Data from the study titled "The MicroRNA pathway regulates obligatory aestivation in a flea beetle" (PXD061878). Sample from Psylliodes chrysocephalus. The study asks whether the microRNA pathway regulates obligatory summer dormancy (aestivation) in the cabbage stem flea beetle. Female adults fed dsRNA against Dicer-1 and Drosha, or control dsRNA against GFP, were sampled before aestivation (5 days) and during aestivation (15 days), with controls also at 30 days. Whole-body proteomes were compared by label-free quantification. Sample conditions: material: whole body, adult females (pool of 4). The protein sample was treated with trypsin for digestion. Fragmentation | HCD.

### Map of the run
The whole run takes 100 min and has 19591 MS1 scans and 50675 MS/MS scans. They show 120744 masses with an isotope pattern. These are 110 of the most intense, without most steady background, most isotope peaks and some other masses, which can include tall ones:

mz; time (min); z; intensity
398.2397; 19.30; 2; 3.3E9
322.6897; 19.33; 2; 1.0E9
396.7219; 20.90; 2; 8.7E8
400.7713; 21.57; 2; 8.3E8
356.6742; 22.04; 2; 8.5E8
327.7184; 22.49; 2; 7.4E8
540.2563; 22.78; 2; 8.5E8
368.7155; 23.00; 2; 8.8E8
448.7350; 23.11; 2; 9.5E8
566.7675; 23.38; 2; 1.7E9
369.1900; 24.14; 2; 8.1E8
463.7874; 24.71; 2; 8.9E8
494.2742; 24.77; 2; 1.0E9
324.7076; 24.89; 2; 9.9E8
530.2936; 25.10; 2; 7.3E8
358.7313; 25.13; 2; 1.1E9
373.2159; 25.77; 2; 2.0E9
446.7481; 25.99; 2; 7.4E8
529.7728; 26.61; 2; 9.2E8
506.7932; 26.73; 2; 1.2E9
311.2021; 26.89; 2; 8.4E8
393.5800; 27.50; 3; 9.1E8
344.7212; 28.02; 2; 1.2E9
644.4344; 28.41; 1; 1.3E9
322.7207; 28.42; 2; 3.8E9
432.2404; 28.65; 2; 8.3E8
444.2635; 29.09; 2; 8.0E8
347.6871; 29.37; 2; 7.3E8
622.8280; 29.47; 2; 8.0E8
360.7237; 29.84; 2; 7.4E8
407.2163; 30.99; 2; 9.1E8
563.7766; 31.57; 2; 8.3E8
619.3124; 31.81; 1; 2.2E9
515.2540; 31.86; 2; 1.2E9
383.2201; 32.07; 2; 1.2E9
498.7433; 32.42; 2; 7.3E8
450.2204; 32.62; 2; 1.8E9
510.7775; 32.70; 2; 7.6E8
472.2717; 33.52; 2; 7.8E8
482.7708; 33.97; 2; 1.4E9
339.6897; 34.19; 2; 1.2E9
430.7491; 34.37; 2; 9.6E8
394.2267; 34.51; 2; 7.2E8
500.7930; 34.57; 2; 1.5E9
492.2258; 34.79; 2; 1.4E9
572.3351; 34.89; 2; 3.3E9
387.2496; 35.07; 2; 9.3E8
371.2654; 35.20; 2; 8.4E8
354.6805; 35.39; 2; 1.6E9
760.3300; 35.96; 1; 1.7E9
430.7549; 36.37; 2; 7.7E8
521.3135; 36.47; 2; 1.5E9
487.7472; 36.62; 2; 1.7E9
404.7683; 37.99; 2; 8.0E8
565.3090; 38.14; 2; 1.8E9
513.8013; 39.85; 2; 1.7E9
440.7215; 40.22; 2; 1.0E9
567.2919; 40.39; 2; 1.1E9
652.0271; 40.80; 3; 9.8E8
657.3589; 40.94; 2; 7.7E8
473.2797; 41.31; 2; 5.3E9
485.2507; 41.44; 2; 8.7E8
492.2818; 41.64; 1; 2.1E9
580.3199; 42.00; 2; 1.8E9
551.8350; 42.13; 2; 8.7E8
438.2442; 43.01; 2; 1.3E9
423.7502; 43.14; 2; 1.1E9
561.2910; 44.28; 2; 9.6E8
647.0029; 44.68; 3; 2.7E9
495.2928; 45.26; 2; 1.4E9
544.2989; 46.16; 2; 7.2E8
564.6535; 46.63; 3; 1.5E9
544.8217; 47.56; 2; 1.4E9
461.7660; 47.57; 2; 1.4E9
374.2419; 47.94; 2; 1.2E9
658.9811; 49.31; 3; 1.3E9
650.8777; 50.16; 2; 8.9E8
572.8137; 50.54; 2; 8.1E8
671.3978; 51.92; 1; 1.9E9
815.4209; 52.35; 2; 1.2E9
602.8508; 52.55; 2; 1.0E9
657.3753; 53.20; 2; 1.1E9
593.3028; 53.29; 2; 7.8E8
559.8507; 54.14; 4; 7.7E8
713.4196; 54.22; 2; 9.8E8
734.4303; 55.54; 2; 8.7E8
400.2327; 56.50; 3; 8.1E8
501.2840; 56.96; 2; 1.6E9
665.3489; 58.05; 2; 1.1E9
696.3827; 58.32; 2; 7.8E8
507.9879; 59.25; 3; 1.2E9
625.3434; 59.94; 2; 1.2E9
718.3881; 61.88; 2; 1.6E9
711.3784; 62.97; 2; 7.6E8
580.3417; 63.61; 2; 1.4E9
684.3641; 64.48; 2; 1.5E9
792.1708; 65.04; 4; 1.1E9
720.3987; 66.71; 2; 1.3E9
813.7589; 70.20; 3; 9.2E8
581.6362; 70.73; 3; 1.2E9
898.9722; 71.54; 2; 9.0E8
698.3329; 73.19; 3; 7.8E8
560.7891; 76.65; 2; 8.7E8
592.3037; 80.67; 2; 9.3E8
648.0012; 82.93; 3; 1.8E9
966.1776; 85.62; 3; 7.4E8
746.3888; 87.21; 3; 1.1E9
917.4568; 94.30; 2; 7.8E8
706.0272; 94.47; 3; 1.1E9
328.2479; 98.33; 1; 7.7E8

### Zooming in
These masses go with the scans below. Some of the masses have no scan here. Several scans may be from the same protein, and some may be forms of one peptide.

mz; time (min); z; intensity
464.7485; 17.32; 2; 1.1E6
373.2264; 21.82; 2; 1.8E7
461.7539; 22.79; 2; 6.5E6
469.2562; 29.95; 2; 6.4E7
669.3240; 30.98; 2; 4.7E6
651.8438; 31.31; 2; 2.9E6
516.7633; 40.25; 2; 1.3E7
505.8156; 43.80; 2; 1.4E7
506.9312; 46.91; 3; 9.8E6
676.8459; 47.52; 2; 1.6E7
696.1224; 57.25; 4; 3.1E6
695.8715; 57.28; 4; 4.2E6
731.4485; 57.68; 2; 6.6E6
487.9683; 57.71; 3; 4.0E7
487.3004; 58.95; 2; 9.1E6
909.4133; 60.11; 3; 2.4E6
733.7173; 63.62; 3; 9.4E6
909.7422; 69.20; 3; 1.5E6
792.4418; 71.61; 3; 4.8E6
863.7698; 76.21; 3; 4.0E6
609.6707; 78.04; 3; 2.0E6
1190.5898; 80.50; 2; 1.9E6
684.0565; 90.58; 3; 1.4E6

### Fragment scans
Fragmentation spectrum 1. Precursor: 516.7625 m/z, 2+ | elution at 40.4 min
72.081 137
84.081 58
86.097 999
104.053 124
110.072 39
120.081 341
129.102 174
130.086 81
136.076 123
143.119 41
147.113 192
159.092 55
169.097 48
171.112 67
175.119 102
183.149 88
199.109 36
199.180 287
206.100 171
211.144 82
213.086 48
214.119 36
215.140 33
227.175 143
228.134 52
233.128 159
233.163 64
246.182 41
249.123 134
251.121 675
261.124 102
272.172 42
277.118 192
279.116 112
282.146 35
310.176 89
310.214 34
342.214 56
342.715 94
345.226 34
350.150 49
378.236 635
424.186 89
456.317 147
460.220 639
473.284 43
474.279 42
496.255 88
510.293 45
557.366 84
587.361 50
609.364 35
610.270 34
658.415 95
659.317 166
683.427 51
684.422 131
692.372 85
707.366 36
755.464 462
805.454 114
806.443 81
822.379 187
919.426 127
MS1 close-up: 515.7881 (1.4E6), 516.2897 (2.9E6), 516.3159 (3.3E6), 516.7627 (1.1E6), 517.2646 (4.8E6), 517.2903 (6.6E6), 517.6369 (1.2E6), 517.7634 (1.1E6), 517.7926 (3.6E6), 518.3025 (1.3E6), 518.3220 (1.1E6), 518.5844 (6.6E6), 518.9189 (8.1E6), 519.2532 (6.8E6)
Interpreted peaks: 84.08 Imm-K-NH3; 86.10 Imm-L/I; 129.10 y1-H2O; 130.09 y1-NH3; 136.08 Imm-Y; 147.11 y1; 159.09 Imm-W; 183.15 a2; 211.14 b2; 310.18 y2; 424.19 internal PYY; 460.22 y6^2; 496.26 y3; 659.32 y4; 822.38 y5; 919.43 y6
Assignment: IPYYWYK
Conf.: 99%
From: Cyclic GMP-AMP synthase-like (PSYICH_LOCUS8690, A0A9P0CUJ5)
Probable second peptide in the scan: MFPTTPLVK (2+, m/z 517.29): 246.18 y2; 279.12 b2; 456.32 y4; 557.37 y5; 658.42 y6; 755.46 y7

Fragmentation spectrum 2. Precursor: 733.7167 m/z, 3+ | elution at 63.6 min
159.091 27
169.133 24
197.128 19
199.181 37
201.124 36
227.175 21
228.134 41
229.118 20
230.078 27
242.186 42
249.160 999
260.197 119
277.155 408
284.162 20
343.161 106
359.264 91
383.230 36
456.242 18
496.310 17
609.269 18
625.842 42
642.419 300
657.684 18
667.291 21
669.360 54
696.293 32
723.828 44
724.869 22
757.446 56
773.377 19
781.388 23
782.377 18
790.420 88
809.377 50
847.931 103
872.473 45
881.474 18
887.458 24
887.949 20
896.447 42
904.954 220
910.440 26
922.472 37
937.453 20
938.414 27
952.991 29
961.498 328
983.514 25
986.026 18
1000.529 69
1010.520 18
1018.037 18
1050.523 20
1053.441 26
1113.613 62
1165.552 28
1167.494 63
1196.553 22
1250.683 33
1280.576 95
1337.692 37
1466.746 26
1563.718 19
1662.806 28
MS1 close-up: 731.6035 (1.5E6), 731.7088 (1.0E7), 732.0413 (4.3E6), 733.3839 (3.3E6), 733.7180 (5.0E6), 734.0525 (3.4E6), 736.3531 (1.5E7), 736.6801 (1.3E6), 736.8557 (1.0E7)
Interpreted peaks: 199.18 internal II-CO; 201.12 internal DI-CO; 227.18 internal II; 228.13 internal IN; 229.12 internal DI; 230.08 internal ND; 242.19 y2-H2O; 249.16 a2; 260.20 y2; 277.16 b2; 284.16 internal PSV; 343.16 internal IND; 359.26 y3; 383.23 internal PSVV; 456.24 internal IIND; 496.31 internal PSVVI; 625.84 y11^2; 642.42 y6; 669.36 y12^2; 724.87 y13-H2O^2; 757.45 y7; 790.42 y14^2; 847.93 y15^2; 872.47 y8; 896.45 y16-NH3^2; 904.95 y16^2; 952.99 y17-NH3^2; 961.50 y17^2; 983.51 y9-NH3; 1000.53 y9; 1018.04 y18^2; 1113.61 y10; 1250.68 y11; 1466.75 y13
Assignment: YIINDIESHLQDDPSVVIK isolated at M+1
Conf.: 99%
From: Cyclic GMP-AMP synthase-like (PSYICH_LOCUS8690, A0A9P0CUJ5)

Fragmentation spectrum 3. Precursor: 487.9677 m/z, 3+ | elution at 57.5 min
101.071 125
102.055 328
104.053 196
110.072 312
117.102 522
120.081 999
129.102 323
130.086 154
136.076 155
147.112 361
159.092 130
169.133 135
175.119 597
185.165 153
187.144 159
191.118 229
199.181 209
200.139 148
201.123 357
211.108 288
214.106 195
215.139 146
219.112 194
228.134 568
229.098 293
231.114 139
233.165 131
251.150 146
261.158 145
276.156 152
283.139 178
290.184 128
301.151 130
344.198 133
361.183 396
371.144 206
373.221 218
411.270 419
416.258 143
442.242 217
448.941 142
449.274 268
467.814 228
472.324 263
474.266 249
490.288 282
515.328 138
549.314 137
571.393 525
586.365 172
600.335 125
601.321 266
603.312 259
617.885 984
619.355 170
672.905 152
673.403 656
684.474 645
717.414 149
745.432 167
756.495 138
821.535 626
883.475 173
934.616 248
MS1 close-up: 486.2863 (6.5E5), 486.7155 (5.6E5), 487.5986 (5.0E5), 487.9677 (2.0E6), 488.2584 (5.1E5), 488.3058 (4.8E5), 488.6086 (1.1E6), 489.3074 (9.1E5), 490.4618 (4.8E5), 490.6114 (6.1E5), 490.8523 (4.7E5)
Interpreted peaks: 101.07 Imm-Q; 110.07 Imm-H; 175.12 y1; 200.14 a2; 211.11 b2-NH3; 228.13 b2; 301.15 internal GGSV; 411.27 y7^2; 467.81 y8^2; 472.32 y4; 571.39 y5; 617.89 y12^2; 672.91 y13-H2O^2; 673.40 y13-NH3^2; 684.47 y6; 821.54 y7; 934.62 y8
Assignment: VQGGSVLHLVLALR
Conf.: 99%
From: Ubiquitin-like protein NEDD8 (PSYICH_LOCUS8992, A0A9P0CZA2)

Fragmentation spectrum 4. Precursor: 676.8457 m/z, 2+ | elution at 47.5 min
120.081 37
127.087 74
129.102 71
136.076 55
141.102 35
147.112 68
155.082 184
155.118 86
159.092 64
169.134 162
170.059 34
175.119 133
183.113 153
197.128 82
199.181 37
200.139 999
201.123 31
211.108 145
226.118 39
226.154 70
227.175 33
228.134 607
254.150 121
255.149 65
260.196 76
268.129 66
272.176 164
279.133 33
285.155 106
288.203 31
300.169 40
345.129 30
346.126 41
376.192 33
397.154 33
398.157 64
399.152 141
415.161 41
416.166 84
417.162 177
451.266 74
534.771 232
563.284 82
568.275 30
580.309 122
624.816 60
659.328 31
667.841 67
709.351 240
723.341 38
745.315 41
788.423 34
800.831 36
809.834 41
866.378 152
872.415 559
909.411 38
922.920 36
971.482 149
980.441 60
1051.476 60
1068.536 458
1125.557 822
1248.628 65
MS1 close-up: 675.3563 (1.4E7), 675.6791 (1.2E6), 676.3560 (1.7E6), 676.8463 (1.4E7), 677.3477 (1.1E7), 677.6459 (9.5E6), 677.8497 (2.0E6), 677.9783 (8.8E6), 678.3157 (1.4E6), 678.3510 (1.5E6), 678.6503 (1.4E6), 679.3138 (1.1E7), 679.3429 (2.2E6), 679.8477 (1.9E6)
Interpreted peaks: 127.09 internal GP-CO; 136.08 Imm-Y; 155.08 internal GP; 169.13 internal PV-CO; 175.12 y1; 197.13 internal PV; 200.14 a2; 211.11 b2-NH3; 228.13 b2; 254.15 internal GPV; 268.13 b3-NH3; 285.16 b3; 288.20 y2; 451.27 y3; 534.77 y8^2; 563.28 y9^2; 580.31 y4; 667.84 precursor-H2O^2; 709.35 y5; 872.42 y6; 971.48 y7; 1068.54 y8; 1125.56 y9
Assignment: NLGPVYEEYLR
Conf.: 99%
From: Alcohol dehydrogenase (PSYICH_LOCUS8576, A0A9P0CYU8)
Probable second peptide in the scan: WILEGEDHAAADFAEGGSR (3+, m/z 677.65): 300.17 b2; 376.19 y4; 723.34 y7; 909.41 y9; 980.44 b8; 1051.48 y11

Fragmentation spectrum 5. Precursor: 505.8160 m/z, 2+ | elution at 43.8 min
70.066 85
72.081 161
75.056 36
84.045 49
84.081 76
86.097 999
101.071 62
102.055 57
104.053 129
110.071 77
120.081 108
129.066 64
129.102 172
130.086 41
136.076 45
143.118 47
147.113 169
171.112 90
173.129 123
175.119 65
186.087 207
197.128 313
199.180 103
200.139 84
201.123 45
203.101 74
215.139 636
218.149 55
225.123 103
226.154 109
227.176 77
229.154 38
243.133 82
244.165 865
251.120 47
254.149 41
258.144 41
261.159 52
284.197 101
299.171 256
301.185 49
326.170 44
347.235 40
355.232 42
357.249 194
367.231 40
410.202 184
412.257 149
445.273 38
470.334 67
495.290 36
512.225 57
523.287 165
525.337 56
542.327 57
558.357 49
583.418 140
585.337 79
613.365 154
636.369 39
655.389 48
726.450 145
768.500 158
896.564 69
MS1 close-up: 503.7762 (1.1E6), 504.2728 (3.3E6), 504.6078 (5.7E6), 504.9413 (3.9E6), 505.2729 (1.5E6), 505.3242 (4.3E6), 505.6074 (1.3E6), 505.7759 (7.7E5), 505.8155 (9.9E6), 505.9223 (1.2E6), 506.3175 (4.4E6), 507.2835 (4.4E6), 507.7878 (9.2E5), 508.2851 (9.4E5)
Interpreted peaks: 70.07 Imm-P; 84.05 Imm-E-H2O; 84.08 Imm-K-NH3; 86.10 Imm-L/I; 101.07 Imm-Q; 102.06 a1; 129.10 y1-H2O; 130.09 y1-NH3; 143.12 internal IG-CO; 147.11 y1; 171.11 internal IG; 186.09 internal GQ; 199.18 internal LI-CO; 215.14 a2; 225.12 b2-H2O; 226.15 y2-H2O; 227.18 internal LI; 243.13 b2; 244.17 y2; 299.17 internal IGQ; 355.23 internal QLI; 357.25 y3; 410.20 b4-H2O; 412.26 internal IGQL; 470.33 y4; 523.29 b5-H2O; 583.42 y5; 636.37 b6-H2O; 768.50 y7
Assignment: EIGQLIIPK
Conf.: 95%
From: MYND-type domain-containing protein (PSYICH_LOCUS9843, A0A9P0CW22)

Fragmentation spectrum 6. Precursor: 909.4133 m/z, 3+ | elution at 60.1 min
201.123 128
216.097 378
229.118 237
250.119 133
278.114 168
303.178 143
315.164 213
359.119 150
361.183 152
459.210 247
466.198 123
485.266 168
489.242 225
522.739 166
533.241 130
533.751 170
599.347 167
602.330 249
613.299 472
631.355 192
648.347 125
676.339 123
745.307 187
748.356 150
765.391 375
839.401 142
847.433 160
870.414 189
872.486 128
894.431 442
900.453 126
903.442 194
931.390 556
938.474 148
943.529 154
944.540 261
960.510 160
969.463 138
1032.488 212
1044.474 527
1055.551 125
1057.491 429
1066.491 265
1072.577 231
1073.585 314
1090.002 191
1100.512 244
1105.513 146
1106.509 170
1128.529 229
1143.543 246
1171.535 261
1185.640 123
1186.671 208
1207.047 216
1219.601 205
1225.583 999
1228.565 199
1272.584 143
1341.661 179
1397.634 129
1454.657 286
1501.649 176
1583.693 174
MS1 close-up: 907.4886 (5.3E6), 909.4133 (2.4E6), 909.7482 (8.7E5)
Interpreted peaks: 201.12 internal VE-CO; 229.12 internal VE; 359.12 internal EGGD; 361.18 y3; 466.20 b8^2; 489.24 y4; 522.74 b9^2; 602.33 y5; 613.30 y10^2; 745.31 b7; 748.36 y6-NH3; 765.39 y6; 894.43 y7; 931.39 b8; 1044.47 b9; 1057.49 y8; 1100.51 y19^2; 1128.53 y9; 1143.54 b10; 1225.58 y10; 1272.58 b11; 1397.63 y12; 1454.66 y13; 1501.65 b14; 1583.69 y14
Assignment: FAHNGSMWIVEGGDPAYEYIQADR
Conf.: 99%
From: Alcohol dehydrogenase (PSYICH_LOCUS8576, A0A9P0CYU8)

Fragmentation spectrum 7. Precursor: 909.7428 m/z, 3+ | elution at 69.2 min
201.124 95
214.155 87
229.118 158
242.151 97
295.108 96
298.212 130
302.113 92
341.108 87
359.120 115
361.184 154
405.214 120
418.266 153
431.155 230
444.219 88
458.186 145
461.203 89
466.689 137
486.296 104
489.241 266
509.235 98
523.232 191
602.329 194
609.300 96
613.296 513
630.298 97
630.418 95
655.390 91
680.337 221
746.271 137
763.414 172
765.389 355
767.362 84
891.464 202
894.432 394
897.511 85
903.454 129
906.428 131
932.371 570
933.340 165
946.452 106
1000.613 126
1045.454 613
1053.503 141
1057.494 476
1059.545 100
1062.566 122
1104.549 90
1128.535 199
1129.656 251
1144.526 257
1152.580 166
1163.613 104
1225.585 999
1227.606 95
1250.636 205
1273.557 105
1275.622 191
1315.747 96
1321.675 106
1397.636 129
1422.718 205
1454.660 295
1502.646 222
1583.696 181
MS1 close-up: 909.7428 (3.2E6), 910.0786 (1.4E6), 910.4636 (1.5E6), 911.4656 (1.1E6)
Relative to scan 6, the neutral mass is about 0.99 Da heavier. Recurring here: scan 6's y7, y8, y9, y10, y10^2, y12, y13 and y14. Moved by the same mass, divided by the ion's charge: that scan's b8 to 932.37, b8^2 to 466.69, b9 to 1045.45, b9^2 to 523.23, b10 to 1144.53.
Interpreted peaks: 201.12 internal VE-CO; 214.16 internal IQ-CO; 229.12 internal VE; 242.15 internal IQ; 359.12 internal EGGD; 361.18 y3; 405.21 internal YIQ; 461.20 internal PAYE; 466.69 b8^2; 489.24 y4; 523.23 b9^2; 602.33 y5; 613.30 y10^2; 765.39 y6; 894.43 y7; 932.37 b8; 1045.45 b9; 1057.49 y8; 1128.54 y9; 1144.53 b10; 1225.59 y10; 1273.56 b11; 1397.64 y12; 1454.66 y13; 1502.65 b14; 1583.70 y14
Assignment: FAHN(+0.98)GSMWIVEGGDPAYEYIQADR
Conf.: 85%
Could also be: something unlisted, probability 15%
From: Alcohol dehydrogenase (PSYICH_LOCUS8576, A0A9P0CYU8)

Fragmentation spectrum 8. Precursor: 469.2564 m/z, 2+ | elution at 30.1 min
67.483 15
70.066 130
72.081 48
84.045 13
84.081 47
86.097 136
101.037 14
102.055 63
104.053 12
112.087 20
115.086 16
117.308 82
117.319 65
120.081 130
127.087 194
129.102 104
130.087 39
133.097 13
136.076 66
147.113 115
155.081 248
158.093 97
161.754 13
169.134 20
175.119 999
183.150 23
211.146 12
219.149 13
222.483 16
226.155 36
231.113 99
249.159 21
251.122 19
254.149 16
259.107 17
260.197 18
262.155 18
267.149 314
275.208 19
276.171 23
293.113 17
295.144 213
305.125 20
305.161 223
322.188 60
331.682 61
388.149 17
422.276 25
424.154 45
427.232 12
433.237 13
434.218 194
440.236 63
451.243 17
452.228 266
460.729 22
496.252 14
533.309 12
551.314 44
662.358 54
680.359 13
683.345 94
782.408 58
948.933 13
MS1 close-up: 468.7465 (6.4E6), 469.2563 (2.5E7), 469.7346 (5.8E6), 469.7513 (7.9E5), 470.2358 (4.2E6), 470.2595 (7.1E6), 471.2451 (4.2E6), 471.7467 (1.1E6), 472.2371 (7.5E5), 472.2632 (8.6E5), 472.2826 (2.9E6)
Interpreted peaks: no assignments
Assignment: no peptide assigned

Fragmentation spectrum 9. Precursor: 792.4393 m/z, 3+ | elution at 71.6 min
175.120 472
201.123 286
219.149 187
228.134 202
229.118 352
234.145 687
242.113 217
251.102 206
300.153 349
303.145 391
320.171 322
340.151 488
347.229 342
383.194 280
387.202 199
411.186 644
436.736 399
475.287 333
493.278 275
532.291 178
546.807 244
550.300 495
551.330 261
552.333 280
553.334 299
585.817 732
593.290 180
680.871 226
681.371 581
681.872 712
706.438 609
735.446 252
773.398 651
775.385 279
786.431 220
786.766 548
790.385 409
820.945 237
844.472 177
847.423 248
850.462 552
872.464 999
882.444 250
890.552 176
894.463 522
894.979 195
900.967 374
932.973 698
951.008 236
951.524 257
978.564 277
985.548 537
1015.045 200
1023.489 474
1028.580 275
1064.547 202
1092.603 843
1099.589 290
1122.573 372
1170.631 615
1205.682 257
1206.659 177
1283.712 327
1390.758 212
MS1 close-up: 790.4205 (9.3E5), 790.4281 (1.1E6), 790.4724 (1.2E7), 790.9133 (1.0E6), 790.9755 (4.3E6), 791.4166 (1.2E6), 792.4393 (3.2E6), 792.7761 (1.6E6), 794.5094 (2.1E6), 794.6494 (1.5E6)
Interpreted peaks: 201.12 internal LS; 228.13 internal LN; 234.15 y2; 303.15 b2-NH3; 320.17 b2; 347.23 y3; 387.20 b6^2; 436.74 b7^2; 475.29 y4; 493.28 b8^2; 546.81 y9^2; 550.30 b9^2; 585.82 b10^2; 735.45 y6; 773.40 b6; 786.43 precursor-H2O^3; 786.77 precursor-NH3^3; 820.95 b14^2; 844.47 a7; 850.46 y7; 872.46 b7; 951.01 b16^2; 978.56 y8; 985.55 b8; 1015.05 b17^2; 1028.58 y18^2; 1092.60 y9; 1099.59 b9; 1170.63 b10; 1205.68 y10; 1283.71 b11; 1390.76 y12
Assignment: YRPLENVLNAINKDFIQLSK
Conf.: 99%
From: Cyclic GMP-AMP synthase-like (PSYICH_LOCUS8690, A0A9P0CUJ5)

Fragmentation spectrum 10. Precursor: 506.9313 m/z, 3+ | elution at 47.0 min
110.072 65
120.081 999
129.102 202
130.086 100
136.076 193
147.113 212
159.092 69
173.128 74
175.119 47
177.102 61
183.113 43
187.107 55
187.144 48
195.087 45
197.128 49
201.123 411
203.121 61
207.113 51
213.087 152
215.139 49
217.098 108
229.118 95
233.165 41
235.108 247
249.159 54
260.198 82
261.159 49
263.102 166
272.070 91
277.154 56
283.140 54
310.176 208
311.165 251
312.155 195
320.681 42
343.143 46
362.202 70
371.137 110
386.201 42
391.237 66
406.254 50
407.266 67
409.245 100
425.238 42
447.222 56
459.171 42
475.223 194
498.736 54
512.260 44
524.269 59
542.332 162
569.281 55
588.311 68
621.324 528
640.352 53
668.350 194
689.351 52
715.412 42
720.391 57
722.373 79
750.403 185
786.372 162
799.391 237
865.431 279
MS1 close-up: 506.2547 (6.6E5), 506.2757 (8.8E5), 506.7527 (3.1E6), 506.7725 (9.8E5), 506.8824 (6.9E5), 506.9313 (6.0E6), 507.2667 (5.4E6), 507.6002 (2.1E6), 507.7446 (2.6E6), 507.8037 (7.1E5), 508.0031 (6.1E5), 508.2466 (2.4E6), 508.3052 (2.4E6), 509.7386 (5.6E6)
Interpreted peaks: 110.07 Imm-H; 120.08 Imm-F; 129.10 y1-H2O; 130.09 y1-NH3; 136.08 Imm-Y; 147.11 y1; 177.10 a2; 195.09 internal GH; 197.13 internal VP; 213.09 internal PD; 310.18 y2; 311.17 y5^2; 312.16 internal VPD; 409.25 y3; 512.26 b5; 524.27 y4; 569.28 b6; 621.32 y5; 640.35 a7; 668.35 b7; 720.39 y6; 722.37 y13-H2O^2; 799.39 b8
Assignment: GFGHIGVMVPDVYK
Conf.: 99%
From: lactoylglutathione lyase (PSYICH_LOCUS5317, A0A9P0G8V7)

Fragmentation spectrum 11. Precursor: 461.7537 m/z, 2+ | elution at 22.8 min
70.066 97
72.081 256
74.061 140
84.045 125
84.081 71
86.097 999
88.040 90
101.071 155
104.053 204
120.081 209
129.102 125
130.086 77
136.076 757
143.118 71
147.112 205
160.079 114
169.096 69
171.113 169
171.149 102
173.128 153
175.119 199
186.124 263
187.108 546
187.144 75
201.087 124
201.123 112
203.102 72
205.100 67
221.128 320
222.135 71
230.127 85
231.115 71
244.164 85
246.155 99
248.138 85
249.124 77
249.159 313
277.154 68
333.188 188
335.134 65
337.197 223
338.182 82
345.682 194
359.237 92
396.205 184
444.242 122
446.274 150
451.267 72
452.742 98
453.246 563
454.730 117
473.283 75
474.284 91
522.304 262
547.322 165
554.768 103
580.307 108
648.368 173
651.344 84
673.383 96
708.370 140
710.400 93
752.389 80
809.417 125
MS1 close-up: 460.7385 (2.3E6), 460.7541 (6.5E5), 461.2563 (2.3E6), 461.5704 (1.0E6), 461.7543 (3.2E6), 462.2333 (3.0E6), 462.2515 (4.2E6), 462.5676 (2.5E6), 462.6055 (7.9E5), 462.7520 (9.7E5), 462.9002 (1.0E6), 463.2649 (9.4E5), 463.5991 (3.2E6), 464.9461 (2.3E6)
Interpreted peaks: 74.06 Imm-T; 84.05 Imm-E-H2O; 86.10 Imm-L/I; 136.08 Imm-Y; 143.12 a2; 171.11 b2; 175.12 y1; 244.16 a3; 246.16 y2; 359.24 y3; 396.21 y7-H2O^2; 452.74 precursor-H2O^2; 453.25 precursor-NH3^2; 522.30 y4; 651.34 y5; 752.39 y6; 809.42 y7
Assignment: LGTEYIAR
Conf.: 99%
From: Sodefrin-like factor (PSYICH_LOCUS7237, A0A9P0GAZ1)

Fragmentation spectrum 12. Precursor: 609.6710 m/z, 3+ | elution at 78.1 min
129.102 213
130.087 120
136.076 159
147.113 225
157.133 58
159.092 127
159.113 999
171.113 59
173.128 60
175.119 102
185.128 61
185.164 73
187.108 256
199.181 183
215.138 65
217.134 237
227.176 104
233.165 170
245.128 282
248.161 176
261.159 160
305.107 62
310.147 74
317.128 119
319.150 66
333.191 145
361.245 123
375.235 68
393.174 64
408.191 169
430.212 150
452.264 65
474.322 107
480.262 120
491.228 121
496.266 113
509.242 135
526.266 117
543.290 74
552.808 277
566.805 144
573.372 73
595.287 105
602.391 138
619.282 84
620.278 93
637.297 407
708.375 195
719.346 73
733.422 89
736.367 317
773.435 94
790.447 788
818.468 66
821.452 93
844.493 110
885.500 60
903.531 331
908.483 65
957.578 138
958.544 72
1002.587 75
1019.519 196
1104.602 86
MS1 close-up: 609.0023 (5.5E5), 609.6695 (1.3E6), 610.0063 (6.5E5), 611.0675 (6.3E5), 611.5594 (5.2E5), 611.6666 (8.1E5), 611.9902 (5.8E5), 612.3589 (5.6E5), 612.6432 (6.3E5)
Interpreted peaks: 129.10 y1-H2O; 130.09 y1-NH3; 136.08 Imm-Y; 147.11 y1; 159.11 a2; 187.11 b2; 248.16 y2; 317.13 internal GMQ; 361.25 y3; 393.17 internal YTQ; 408.19 internal PFY; 430.21 internal LGMQ; 452.26 y8^2; 474.32 y4; 509.24 internal PFYT; 602.39 y5; 637.30 internal PFYTQ; 733.42 y6; 736.37 internal PFYTQV; 773.44 y7-NH3; 790.45 y7; 903.53 y8; 1002.59 y9
Assignment: SVPFYTQVLGMQLLTK isolated at M+2
Conf.: 99%
From: lactoylglutathione lyase (PSYICH_LOCUS5317, A0A9P0G8V7)

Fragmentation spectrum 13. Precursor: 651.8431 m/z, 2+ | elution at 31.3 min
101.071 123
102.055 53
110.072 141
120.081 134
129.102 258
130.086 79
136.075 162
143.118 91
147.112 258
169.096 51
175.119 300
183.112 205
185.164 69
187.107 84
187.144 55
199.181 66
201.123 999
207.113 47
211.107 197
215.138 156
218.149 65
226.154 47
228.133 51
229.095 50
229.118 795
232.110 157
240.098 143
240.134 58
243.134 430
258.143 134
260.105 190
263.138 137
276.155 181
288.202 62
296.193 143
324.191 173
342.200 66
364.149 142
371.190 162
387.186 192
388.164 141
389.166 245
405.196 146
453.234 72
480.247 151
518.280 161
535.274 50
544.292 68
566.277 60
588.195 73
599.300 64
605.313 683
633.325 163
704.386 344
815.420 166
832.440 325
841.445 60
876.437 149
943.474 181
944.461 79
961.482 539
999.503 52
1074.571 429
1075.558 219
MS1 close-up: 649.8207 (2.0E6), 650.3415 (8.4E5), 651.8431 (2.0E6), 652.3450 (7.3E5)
Interpreted peaks: 101.07 Imm-Q; 102.06 a1; 129.10 y1-H2O; 130.09 y1-NH3; 147.11 y1; 169.10 internal VS-H2O; 187.11 internal VS; 201.12 a2; 211.11 b2-H2O; 215.14 internal IE-CO; 228.13 internal QV; 229.12 b2; 243.13 internal IE; 258.14 y2-H2O; 276.16 y2; 324.19 b3-H2O; 342.20 b3; 371.19 internal IEQ; 387.19 y3-H2O; 405.20 y3; 453.23 b4-H2O; 518.28 y4; 599.30 b5; 605.31 y5; 704.39 y6; 815.42 y7-NH3; 832.44 y7; 943.47 y8-H2O; 944.46 y8-NH3; 961.48 y8; 1074.57 y9
Assignment: EVIEQVSIEEK
Conf.: 99%
From: CHK kinase-like domain-containing protein (PSYICH_LOCUS1217, A0A9P0CJB1)

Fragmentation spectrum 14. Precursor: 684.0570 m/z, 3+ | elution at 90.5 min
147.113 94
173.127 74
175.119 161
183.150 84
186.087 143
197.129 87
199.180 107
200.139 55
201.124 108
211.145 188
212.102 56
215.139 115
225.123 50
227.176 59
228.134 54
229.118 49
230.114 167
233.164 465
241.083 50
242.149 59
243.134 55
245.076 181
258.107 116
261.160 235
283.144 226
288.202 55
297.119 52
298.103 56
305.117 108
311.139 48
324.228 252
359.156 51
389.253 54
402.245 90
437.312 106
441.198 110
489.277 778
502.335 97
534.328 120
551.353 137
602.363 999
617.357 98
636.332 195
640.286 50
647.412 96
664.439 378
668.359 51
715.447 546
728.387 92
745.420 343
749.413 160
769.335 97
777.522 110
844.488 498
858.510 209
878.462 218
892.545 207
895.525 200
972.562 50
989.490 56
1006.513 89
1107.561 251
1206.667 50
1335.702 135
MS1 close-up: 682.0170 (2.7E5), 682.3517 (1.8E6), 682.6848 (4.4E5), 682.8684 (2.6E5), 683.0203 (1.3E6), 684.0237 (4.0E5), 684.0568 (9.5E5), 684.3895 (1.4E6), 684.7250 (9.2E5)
Interpreted peaks: 173.13 internal IS-CO; 175.12 y1; 183.15 a2; 186.09 internal GQ; 199.18 internal LL-CO; 200.14 internal IN-CO; 201.12 internal IS; 211.15 b2; 215.14 internal EI-CO; 225.12 internal EI-H2O; 227.18 internal LL; 228.13 internal IN; 229.12 internal LD; 230.11 internal QE-CO; 243.13 internal EI; 245.08 internal DE; 258.11 internal QE; 288.20 y2; 324.23 b3; 402.25 y3; 437.31 b4; 489.28 y4; 534.33 b5-NH3; 551.35 b5; 602.36 y5; 647.41 b6-NH3; 664.44 b6; 715.45 y6; 777.52 b7; 844.49 y7; 892.55 b8; 1206.67 b11; 1335.70 b12
Assignment: PLLINLLDEGQEIISNLR
Conf.: 99%
From: CHK kinase-like domain-containing protein (PSYICH_LOCUS1217, A0A9P0CJB1)

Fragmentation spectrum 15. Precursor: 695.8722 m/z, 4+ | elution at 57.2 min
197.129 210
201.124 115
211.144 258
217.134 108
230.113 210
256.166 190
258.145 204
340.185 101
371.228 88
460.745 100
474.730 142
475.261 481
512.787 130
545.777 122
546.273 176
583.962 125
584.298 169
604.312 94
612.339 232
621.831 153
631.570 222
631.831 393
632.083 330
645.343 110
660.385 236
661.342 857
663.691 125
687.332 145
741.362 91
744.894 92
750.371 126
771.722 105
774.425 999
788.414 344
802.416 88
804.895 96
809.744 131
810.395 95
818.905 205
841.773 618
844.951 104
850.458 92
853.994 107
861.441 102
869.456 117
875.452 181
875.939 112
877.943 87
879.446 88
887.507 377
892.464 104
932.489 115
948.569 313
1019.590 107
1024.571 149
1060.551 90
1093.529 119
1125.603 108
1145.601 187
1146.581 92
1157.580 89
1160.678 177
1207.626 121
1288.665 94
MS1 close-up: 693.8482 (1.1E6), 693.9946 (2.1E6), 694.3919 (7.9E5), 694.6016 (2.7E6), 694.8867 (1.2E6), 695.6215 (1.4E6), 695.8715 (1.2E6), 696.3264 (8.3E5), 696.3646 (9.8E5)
Interpreted peaks: 201.12 internal IS; 211.14 internal LP; 230.11 internal GTA; 256.17 b3; 258.15 internal EK; 340.19 internal PIE; 371.23 internal IEK; 475.26 y5; 512.79 y9^2; 545.78 b10^2; 661.34 y6; 744.89 y13^2; 771.72 y20^3; 774.43 y7; 788.41 y14^2; 818.91 b15-NH3^2; 841.77 y22^3; 844.95 y15^2; 869.46 b16-NH3^2; 877.94 b16^2; 887.51 y8; 1024.57 y9; 1125.60 y10; 1288.67 y11
Assignment: AALPIEKDDHISSIYTHILWGTAAR isolated at M+2
Conf.: 99%
From: MYND-type domain-containing protein (PSYICH_LOCUS9843, A0A9P0CW22)

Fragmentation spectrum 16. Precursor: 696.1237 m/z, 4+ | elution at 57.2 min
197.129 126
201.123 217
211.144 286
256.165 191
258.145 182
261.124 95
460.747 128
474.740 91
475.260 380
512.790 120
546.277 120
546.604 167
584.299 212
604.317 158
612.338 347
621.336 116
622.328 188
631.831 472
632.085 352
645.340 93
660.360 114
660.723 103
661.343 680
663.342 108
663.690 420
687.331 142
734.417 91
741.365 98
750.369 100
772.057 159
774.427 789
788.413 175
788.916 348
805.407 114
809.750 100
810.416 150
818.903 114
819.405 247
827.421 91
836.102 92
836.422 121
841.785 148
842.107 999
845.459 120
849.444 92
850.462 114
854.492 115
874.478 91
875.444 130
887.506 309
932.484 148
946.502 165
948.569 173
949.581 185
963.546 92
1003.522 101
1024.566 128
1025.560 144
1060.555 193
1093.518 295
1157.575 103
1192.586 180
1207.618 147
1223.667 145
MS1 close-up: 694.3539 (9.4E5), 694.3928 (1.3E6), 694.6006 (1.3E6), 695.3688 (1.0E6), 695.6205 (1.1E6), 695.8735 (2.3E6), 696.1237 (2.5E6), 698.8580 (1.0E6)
Interpreted peaks: 256.17 b3; 475.26 y5; 512.79 y9^2; 661.34 y6; 774.43 y7; 788.41 y14^2; 788.92 y14^2 isotope; 818.90 b15-NH3^2; 819.41 b15-NH3^2 isotope; 827.42 b15^2; 841.79 y22^3; 887.51 y8; 1024.57 y9
Assignment: AALPIEKDDHISSIYTHILWGTAAR isolated at M+3
Conf.: 90%
From: MYND-type domain-containing protein (PSYICH_LOCUS9843, A0A9P0CW22)

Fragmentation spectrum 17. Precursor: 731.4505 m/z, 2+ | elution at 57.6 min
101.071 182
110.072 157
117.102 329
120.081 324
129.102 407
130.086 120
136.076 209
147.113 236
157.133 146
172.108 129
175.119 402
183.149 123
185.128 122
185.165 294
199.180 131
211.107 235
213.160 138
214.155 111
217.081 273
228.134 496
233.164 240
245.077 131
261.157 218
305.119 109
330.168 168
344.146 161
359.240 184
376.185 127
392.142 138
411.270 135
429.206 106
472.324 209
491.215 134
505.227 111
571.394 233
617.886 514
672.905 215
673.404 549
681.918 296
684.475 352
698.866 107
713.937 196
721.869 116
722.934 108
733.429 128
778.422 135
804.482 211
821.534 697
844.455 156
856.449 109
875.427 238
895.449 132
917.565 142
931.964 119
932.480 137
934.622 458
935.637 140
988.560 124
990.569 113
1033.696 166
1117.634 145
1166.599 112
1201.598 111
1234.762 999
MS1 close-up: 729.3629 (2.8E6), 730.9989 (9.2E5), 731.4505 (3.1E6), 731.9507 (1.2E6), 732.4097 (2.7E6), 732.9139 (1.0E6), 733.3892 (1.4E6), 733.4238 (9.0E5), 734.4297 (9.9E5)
The same neutral mass as scan 3, at another charge and at about the same time. The peaks in common include scan 3's y1, y4, y5, y6, y7, y7^2, y8 and y12^2.
Interpreted peaks: 101.07 Imm-Q; 110.07 Imm-H; 157.13 internal LA-CO; 175.12 y1; 185.13 internal LA; 185.17 internal VL-CO; 211.11 b2-NH3; 213.16 internal VL; 228.13 b2; 359.24 y3; 411.27 y7^2; 429.21 b5; 472.32 y4; 571.39 y5; 617.89 y12^2; 672.91 y13-H2O^2; 673.40 y13-NH3^2; 681.92 y13^2; 684.48 y6; 722.93 precursor-NH3^2; 778.42 b8; 821.53 y7; 934.62 y8; 990.57 b10; 1033.70 y9; 1234.76 y12
Assignment: VQGGSVLHLVLALR
Conf.: 99%
From: Ubiquitin-like protein NEDD8 (PSYICH_LOCUS8992, A0A9P0CZA2)

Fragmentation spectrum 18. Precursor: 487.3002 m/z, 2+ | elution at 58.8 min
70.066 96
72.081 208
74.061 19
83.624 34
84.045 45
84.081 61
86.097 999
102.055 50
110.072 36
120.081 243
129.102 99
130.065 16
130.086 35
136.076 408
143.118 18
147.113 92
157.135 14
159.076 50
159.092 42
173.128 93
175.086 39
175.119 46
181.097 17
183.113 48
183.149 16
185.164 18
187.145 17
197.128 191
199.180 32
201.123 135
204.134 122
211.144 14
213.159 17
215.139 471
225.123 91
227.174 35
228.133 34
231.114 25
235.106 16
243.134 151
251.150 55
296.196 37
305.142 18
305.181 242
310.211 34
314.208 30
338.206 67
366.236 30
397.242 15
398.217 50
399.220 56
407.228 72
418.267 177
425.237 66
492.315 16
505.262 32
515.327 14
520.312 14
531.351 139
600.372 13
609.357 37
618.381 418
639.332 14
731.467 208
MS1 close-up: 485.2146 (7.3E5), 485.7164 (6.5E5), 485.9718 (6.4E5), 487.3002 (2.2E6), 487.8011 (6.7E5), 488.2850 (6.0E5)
Interpreted peaks: 74.06 Imm-T; 84.05 Imm-E-H2O; 84.08 Imm-K-NH3; 86.10 Imm-L/I; 102.06 a1; 129.10 y1-H2O; 130.09 y1-NH3; 147.11 y1; 159.08 internal TG; 199.18 internal LL-CO; 201.12 y4-NH3^2; 204.13 y2; 215.14 a2; 225.12 b2-H2O; 227.17 internal LL; 243.13 b2; 296.20 internal LLS-H2O; 305.18 y3; 314.21 internal LLS; 338.21 b3-H2O; 366.24 y7^2; 418.27 y4; 425.24 b4-H2O; 531.35 y5; 600.37 y6-H2O; 618.38 y6; 731.47 y7
Assignment: ELLSLLTGK
Conf.: 99%
From: Cyclic GMP-AMP synthase-like (PSYICH_LOCUS8690, A0A9P0CUJ5)

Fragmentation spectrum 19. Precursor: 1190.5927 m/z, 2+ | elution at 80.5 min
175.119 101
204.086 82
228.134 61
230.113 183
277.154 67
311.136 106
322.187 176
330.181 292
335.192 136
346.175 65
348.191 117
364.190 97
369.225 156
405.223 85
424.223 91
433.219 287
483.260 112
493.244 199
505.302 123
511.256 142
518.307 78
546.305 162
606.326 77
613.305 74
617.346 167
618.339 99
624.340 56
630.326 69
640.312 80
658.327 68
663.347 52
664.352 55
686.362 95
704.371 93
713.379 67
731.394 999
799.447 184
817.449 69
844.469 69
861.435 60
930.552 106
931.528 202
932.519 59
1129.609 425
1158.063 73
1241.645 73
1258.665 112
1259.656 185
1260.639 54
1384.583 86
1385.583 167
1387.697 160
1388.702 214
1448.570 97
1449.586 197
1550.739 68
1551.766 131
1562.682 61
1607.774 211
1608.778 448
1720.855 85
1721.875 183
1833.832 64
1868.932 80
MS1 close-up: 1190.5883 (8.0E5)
Interpreted peaks: 277.15 internal LY; 311.14 internal YF; 330.18 b3-H2O; 335.19 y3; 348.19 b3; 424.22 internal LYF; 483.26 a4; 493.24 b4-H2O; 505.30 y5; 511.26 b4; 630.33 a5; 640.31 b5-H2O; 658.33 b5; 713.38 y7-H2O; 731.39 y7; 844.47 y8; 931.53 y9; 1129.61 y11; 1241.65 y12-NH3; 1258.67 y12; 1387.70 y13; 1388.70 y13 isotope; 1550.74 y14; 1607.77 y15; 1608.78 y15 isotope; 1720.86 y16
Assignment: FSLYFLGYEEPTSLPEGLTSK isolated at M+2
Conf.: 99%
From: lactoylglutathione lyase (PSYICH_LOCUS5317, A0A9P0G8V7)

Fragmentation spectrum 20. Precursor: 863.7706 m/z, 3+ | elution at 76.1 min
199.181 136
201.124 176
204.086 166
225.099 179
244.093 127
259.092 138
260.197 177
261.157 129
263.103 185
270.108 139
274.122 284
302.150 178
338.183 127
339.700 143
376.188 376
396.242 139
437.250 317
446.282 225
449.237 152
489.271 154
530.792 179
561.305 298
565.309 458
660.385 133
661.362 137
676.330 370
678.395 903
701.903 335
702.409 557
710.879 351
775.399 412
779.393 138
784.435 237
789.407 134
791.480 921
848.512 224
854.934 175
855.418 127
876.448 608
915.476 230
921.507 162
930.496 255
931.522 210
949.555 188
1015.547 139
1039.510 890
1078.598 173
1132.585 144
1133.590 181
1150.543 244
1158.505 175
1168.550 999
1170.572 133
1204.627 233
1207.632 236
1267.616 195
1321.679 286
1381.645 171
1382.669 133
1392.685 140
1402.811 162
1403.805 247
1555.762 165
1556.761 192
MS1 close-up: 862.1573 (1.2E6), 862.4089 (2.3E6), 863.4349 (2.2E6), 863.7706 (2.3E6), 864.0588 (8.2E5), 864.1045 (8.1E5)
Interpreted peaks: 201.12 internal SL; 225.10 b2; 244.09 internal EN; 259.09 internal EE; 260.20 y2; 338.18 b3; 339.70 b6^2; 396.24 b7^2; 437.25 b4; 446.28 y3; 530.79 b10-H2O^2; 561.31 y4; 565.31 b5; 660.39 b6-H2O; 661.36 b6-NH3; 676.33 y5; 678.40 b6; 710.88 b13^2; 775.40 y6; 791.48 b7; 876.45 y7; 949.56 b9; 1039.51 y8; 1078.60 b10; 1150.54 y9-H2O; 1168.55 y9; 1207.63 b11; 1267.62 y10; 1321.68 b12
Assignment: HSLVQLLGTEENVEYTVDDWIK isolated at M+1
Conf.: 99%
From: MYND-type domain-containing protein (PSYICH_LOCUS9843, A0A9P0CW22)

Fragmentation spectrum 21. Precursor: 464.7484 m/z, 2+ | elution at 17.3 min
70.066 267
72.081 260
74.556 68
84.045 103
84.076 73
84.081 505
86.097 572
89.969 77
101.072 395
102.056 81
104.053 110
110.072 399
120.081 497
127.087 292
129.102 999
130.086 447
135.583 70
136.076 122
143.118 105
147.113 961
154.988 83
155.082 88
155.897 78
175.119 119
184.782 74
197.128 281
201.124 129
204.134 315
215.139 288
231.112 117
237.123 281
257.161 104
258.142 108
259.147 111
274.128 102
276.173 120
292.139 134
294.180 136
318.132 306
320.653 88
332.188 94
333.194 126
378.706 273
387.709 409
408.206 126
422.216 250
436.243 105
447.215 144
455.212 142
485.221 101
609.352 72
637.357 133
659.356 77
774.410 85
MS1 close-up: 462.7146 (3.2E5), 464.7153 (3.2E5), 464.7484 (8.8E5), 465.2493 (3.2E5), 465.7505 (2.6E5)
Interpreted peaks: 70.07 Imm-P; 84.05 Imm-E-H2O; 84.08 Imm-K-NH3; 86.10 Imm-L/I; 102.06 Imm-E; 110.07 Imm-H; 120.08 Imm-F; 127.09 a2; 129.10 y1-H2O; 130.09 y1-NH3; 147.11 y1; 155.08 b2; 274.13 b3-H2O; 292.14 b3; 294.18 y2; 378.71 y6-H2O^2; 387.71 y6^2; 436.24 y7^2; 637.36 y5; 774.41 y6
Assignment: GPHTEIFK
Conf.: 95%
From: MYND-type domain-containing protein (PSYICH_LOCUS9843, A0A9P0CW22)

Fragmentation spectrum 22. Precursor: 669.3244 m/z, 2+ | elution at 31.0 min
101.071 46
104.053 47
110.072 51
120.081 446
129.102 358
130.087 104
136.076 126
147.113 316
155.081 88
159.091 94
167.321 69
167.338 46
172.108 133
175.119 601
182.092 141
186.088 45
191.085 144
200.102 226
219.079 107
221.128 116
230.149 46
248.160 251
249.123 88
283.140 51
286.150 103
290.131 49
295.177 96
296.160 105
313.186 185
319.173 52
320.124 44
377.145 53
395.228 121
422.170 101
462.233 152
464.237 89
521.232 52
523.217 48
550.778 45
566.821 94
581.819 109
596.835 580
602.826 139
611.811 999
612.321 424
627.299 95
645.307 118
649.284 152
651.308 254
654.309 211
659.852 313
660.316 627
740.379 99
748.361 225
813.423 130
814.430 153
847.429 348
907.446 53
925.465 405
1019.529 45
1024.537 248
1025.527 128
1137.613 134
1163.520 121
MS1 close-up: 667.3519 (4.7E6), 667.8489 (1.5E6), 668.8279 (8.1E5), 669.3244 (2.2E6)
Interpreted peaks: 101.07 Imm-Q; 120.08 Imm-F; 175.12 y1; 319.17 y3; 320.12 b3; 377.15 b4; 521.23 y5; 649.28 y6; 660.32 precursor-NH3^2; 748.36 y7; 847.43 y8
Assignment: FGDGIVVQSDGSR isolated at M+1
Conf.: 90%
From: Sushi domain-containing protein (PSYICH_LOCUS945, A0A9P0CDB1)

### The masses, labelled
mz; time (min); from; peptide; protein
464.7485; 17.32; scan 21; GPHTEIFK; MYND-type domain-containing protein (A0A9P0CW22)
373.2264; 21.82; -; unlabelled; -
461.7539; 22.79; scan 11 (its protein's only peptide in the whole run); LGTEYIAR; Sodefrin-like factor (A0A9P0GAZ1) (rests on one peptide)
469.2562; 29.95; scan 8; unlabelled; -
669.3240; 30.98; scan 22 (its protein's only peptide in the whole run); FGDGIVVQSDGSR isolated at M+1; Sushi domain-containing protein (A0A9P0CDB1) (rests on one peptide)
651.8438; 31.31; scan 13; EVIEQVSIEEK; CHK kinase-like domain-containing protein (A0A9P0CJB1)
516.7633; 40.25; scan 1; IPYYWYK; Cyclic GMP-AMP synthase-like (A0A9P0CUJ5)
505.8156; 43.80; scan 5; EIGQLIIPK; MYND-type domain-containing protein (A0A9P0CW22)
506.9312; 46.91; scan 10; GFGHIGVMVPDVYK; lactoylglutathione lyase (A0A9P0G8V7)
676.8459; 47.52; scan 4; NLGPVYEEYLR; Alcohol dehydrogenase (A0A9P0CYU8)
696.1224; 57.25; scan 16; AALPIEKDDHISSIYTHILWGTAAR isolated at M+3; MYND-type domain-containing protein (A0A9P0CW22)
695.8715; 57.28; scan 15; AALPIEKDDHISSIYTHILWGTAAR isolated at M+2; MYND-type domain-containing protein (A0A9P0CW22)
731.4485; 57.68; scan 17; VQGGSVLHLVLALR; Ubiquitin-like protein NEDD8 (A0A9P0CZA2)
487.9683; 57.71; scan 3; VQGGSVLHLVLALR; Ubiquitin-like protein NEDD8 (A0A9P0CZA2)
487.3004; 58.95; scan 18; ELLSLLTGK; Cyclic GMP-AMP synthase-like (A0A9P0CUJ5)
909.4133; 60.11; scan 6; FAHNGSMWIVEGGDPAYEYIQADR; Alcohol dehydrogenase (A0A9P0CYU8)
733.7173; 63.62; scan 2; YIINDIESHLQDDPSVVIK isolated at M+1; Cyclic GMP-AMP synthase-like (A0A9P0CUJ5)
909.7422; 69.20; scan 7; FAHN(+0.98)GSMWIVEGGDPAYEYIQADR; Alcohol dehydrogenase (A0A9P0CYU8)
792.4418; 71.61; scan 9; YRPLENVLNAINKDFIQLSK; Cyclic GMP-AMP synthase-like (A0A9P0CUJ5)
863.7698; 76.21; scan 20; HSLVQLLGTEENVEYTVDDWIK isolated at M+1; MYND-type domain-containing protein (A0A9P0CW22)
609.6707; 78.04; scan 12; SVPFYTQVLGMQLLTK isolated at M+2; lactoylglutathione lyase (A0A9P0G8V7)
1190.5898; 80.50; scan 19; FSLYFLGYEEPTSLPEGLTSK isolated at M+2; lactoylglutathione lyase (A0A9P0G8V7)
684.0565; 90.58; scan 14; PLLINLLDEGQEIISNLR; CHK kinase-like domain-containing protein (A0A9P0CJB1)

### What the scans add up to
- Scans 1, 2, 9 and 18: 4 peptides of Cyclic GMP-AMP synthase-like (PSYICH_LOCUS8690, A0A9P0CUJ5). These scans cover residues 12-31, 43-51, 370-376 and 398-416 of its 479 residues.
- Scans 4, 6 and 7: 2 peptides of Alcohol dehydrogenase (PSYICH_LOCUS8576, A0A9P0CYU8). These scans cover residues 202-212 and 238-261 of its 272 residues.
- Scans 5, 15, 16, 20 and 21: 4 peptides of MYND-type domain-containing protein (PSYICH_LOCUS9843, A0A9P0CW22). These scans cover residues 190-197, 220-228, 288-312 and 430-451 of its 555 residues.
- Scans 10, 12 and 19: 3 peptides of lactoylglutathione lyase (PSYICH_LOCUS5317, A0A9P0G8V7). These scans cover residues 104-119, 127-147 and 185-198 of its 248 residues.
- Scans 13 and 14: 2 peptides of CHK kinase-like domain-containing protein (PSYICH_LOCUS1217, A0A9P0CJB1). These scans cover residues 364-381 and 808-818 of its 4074 residues.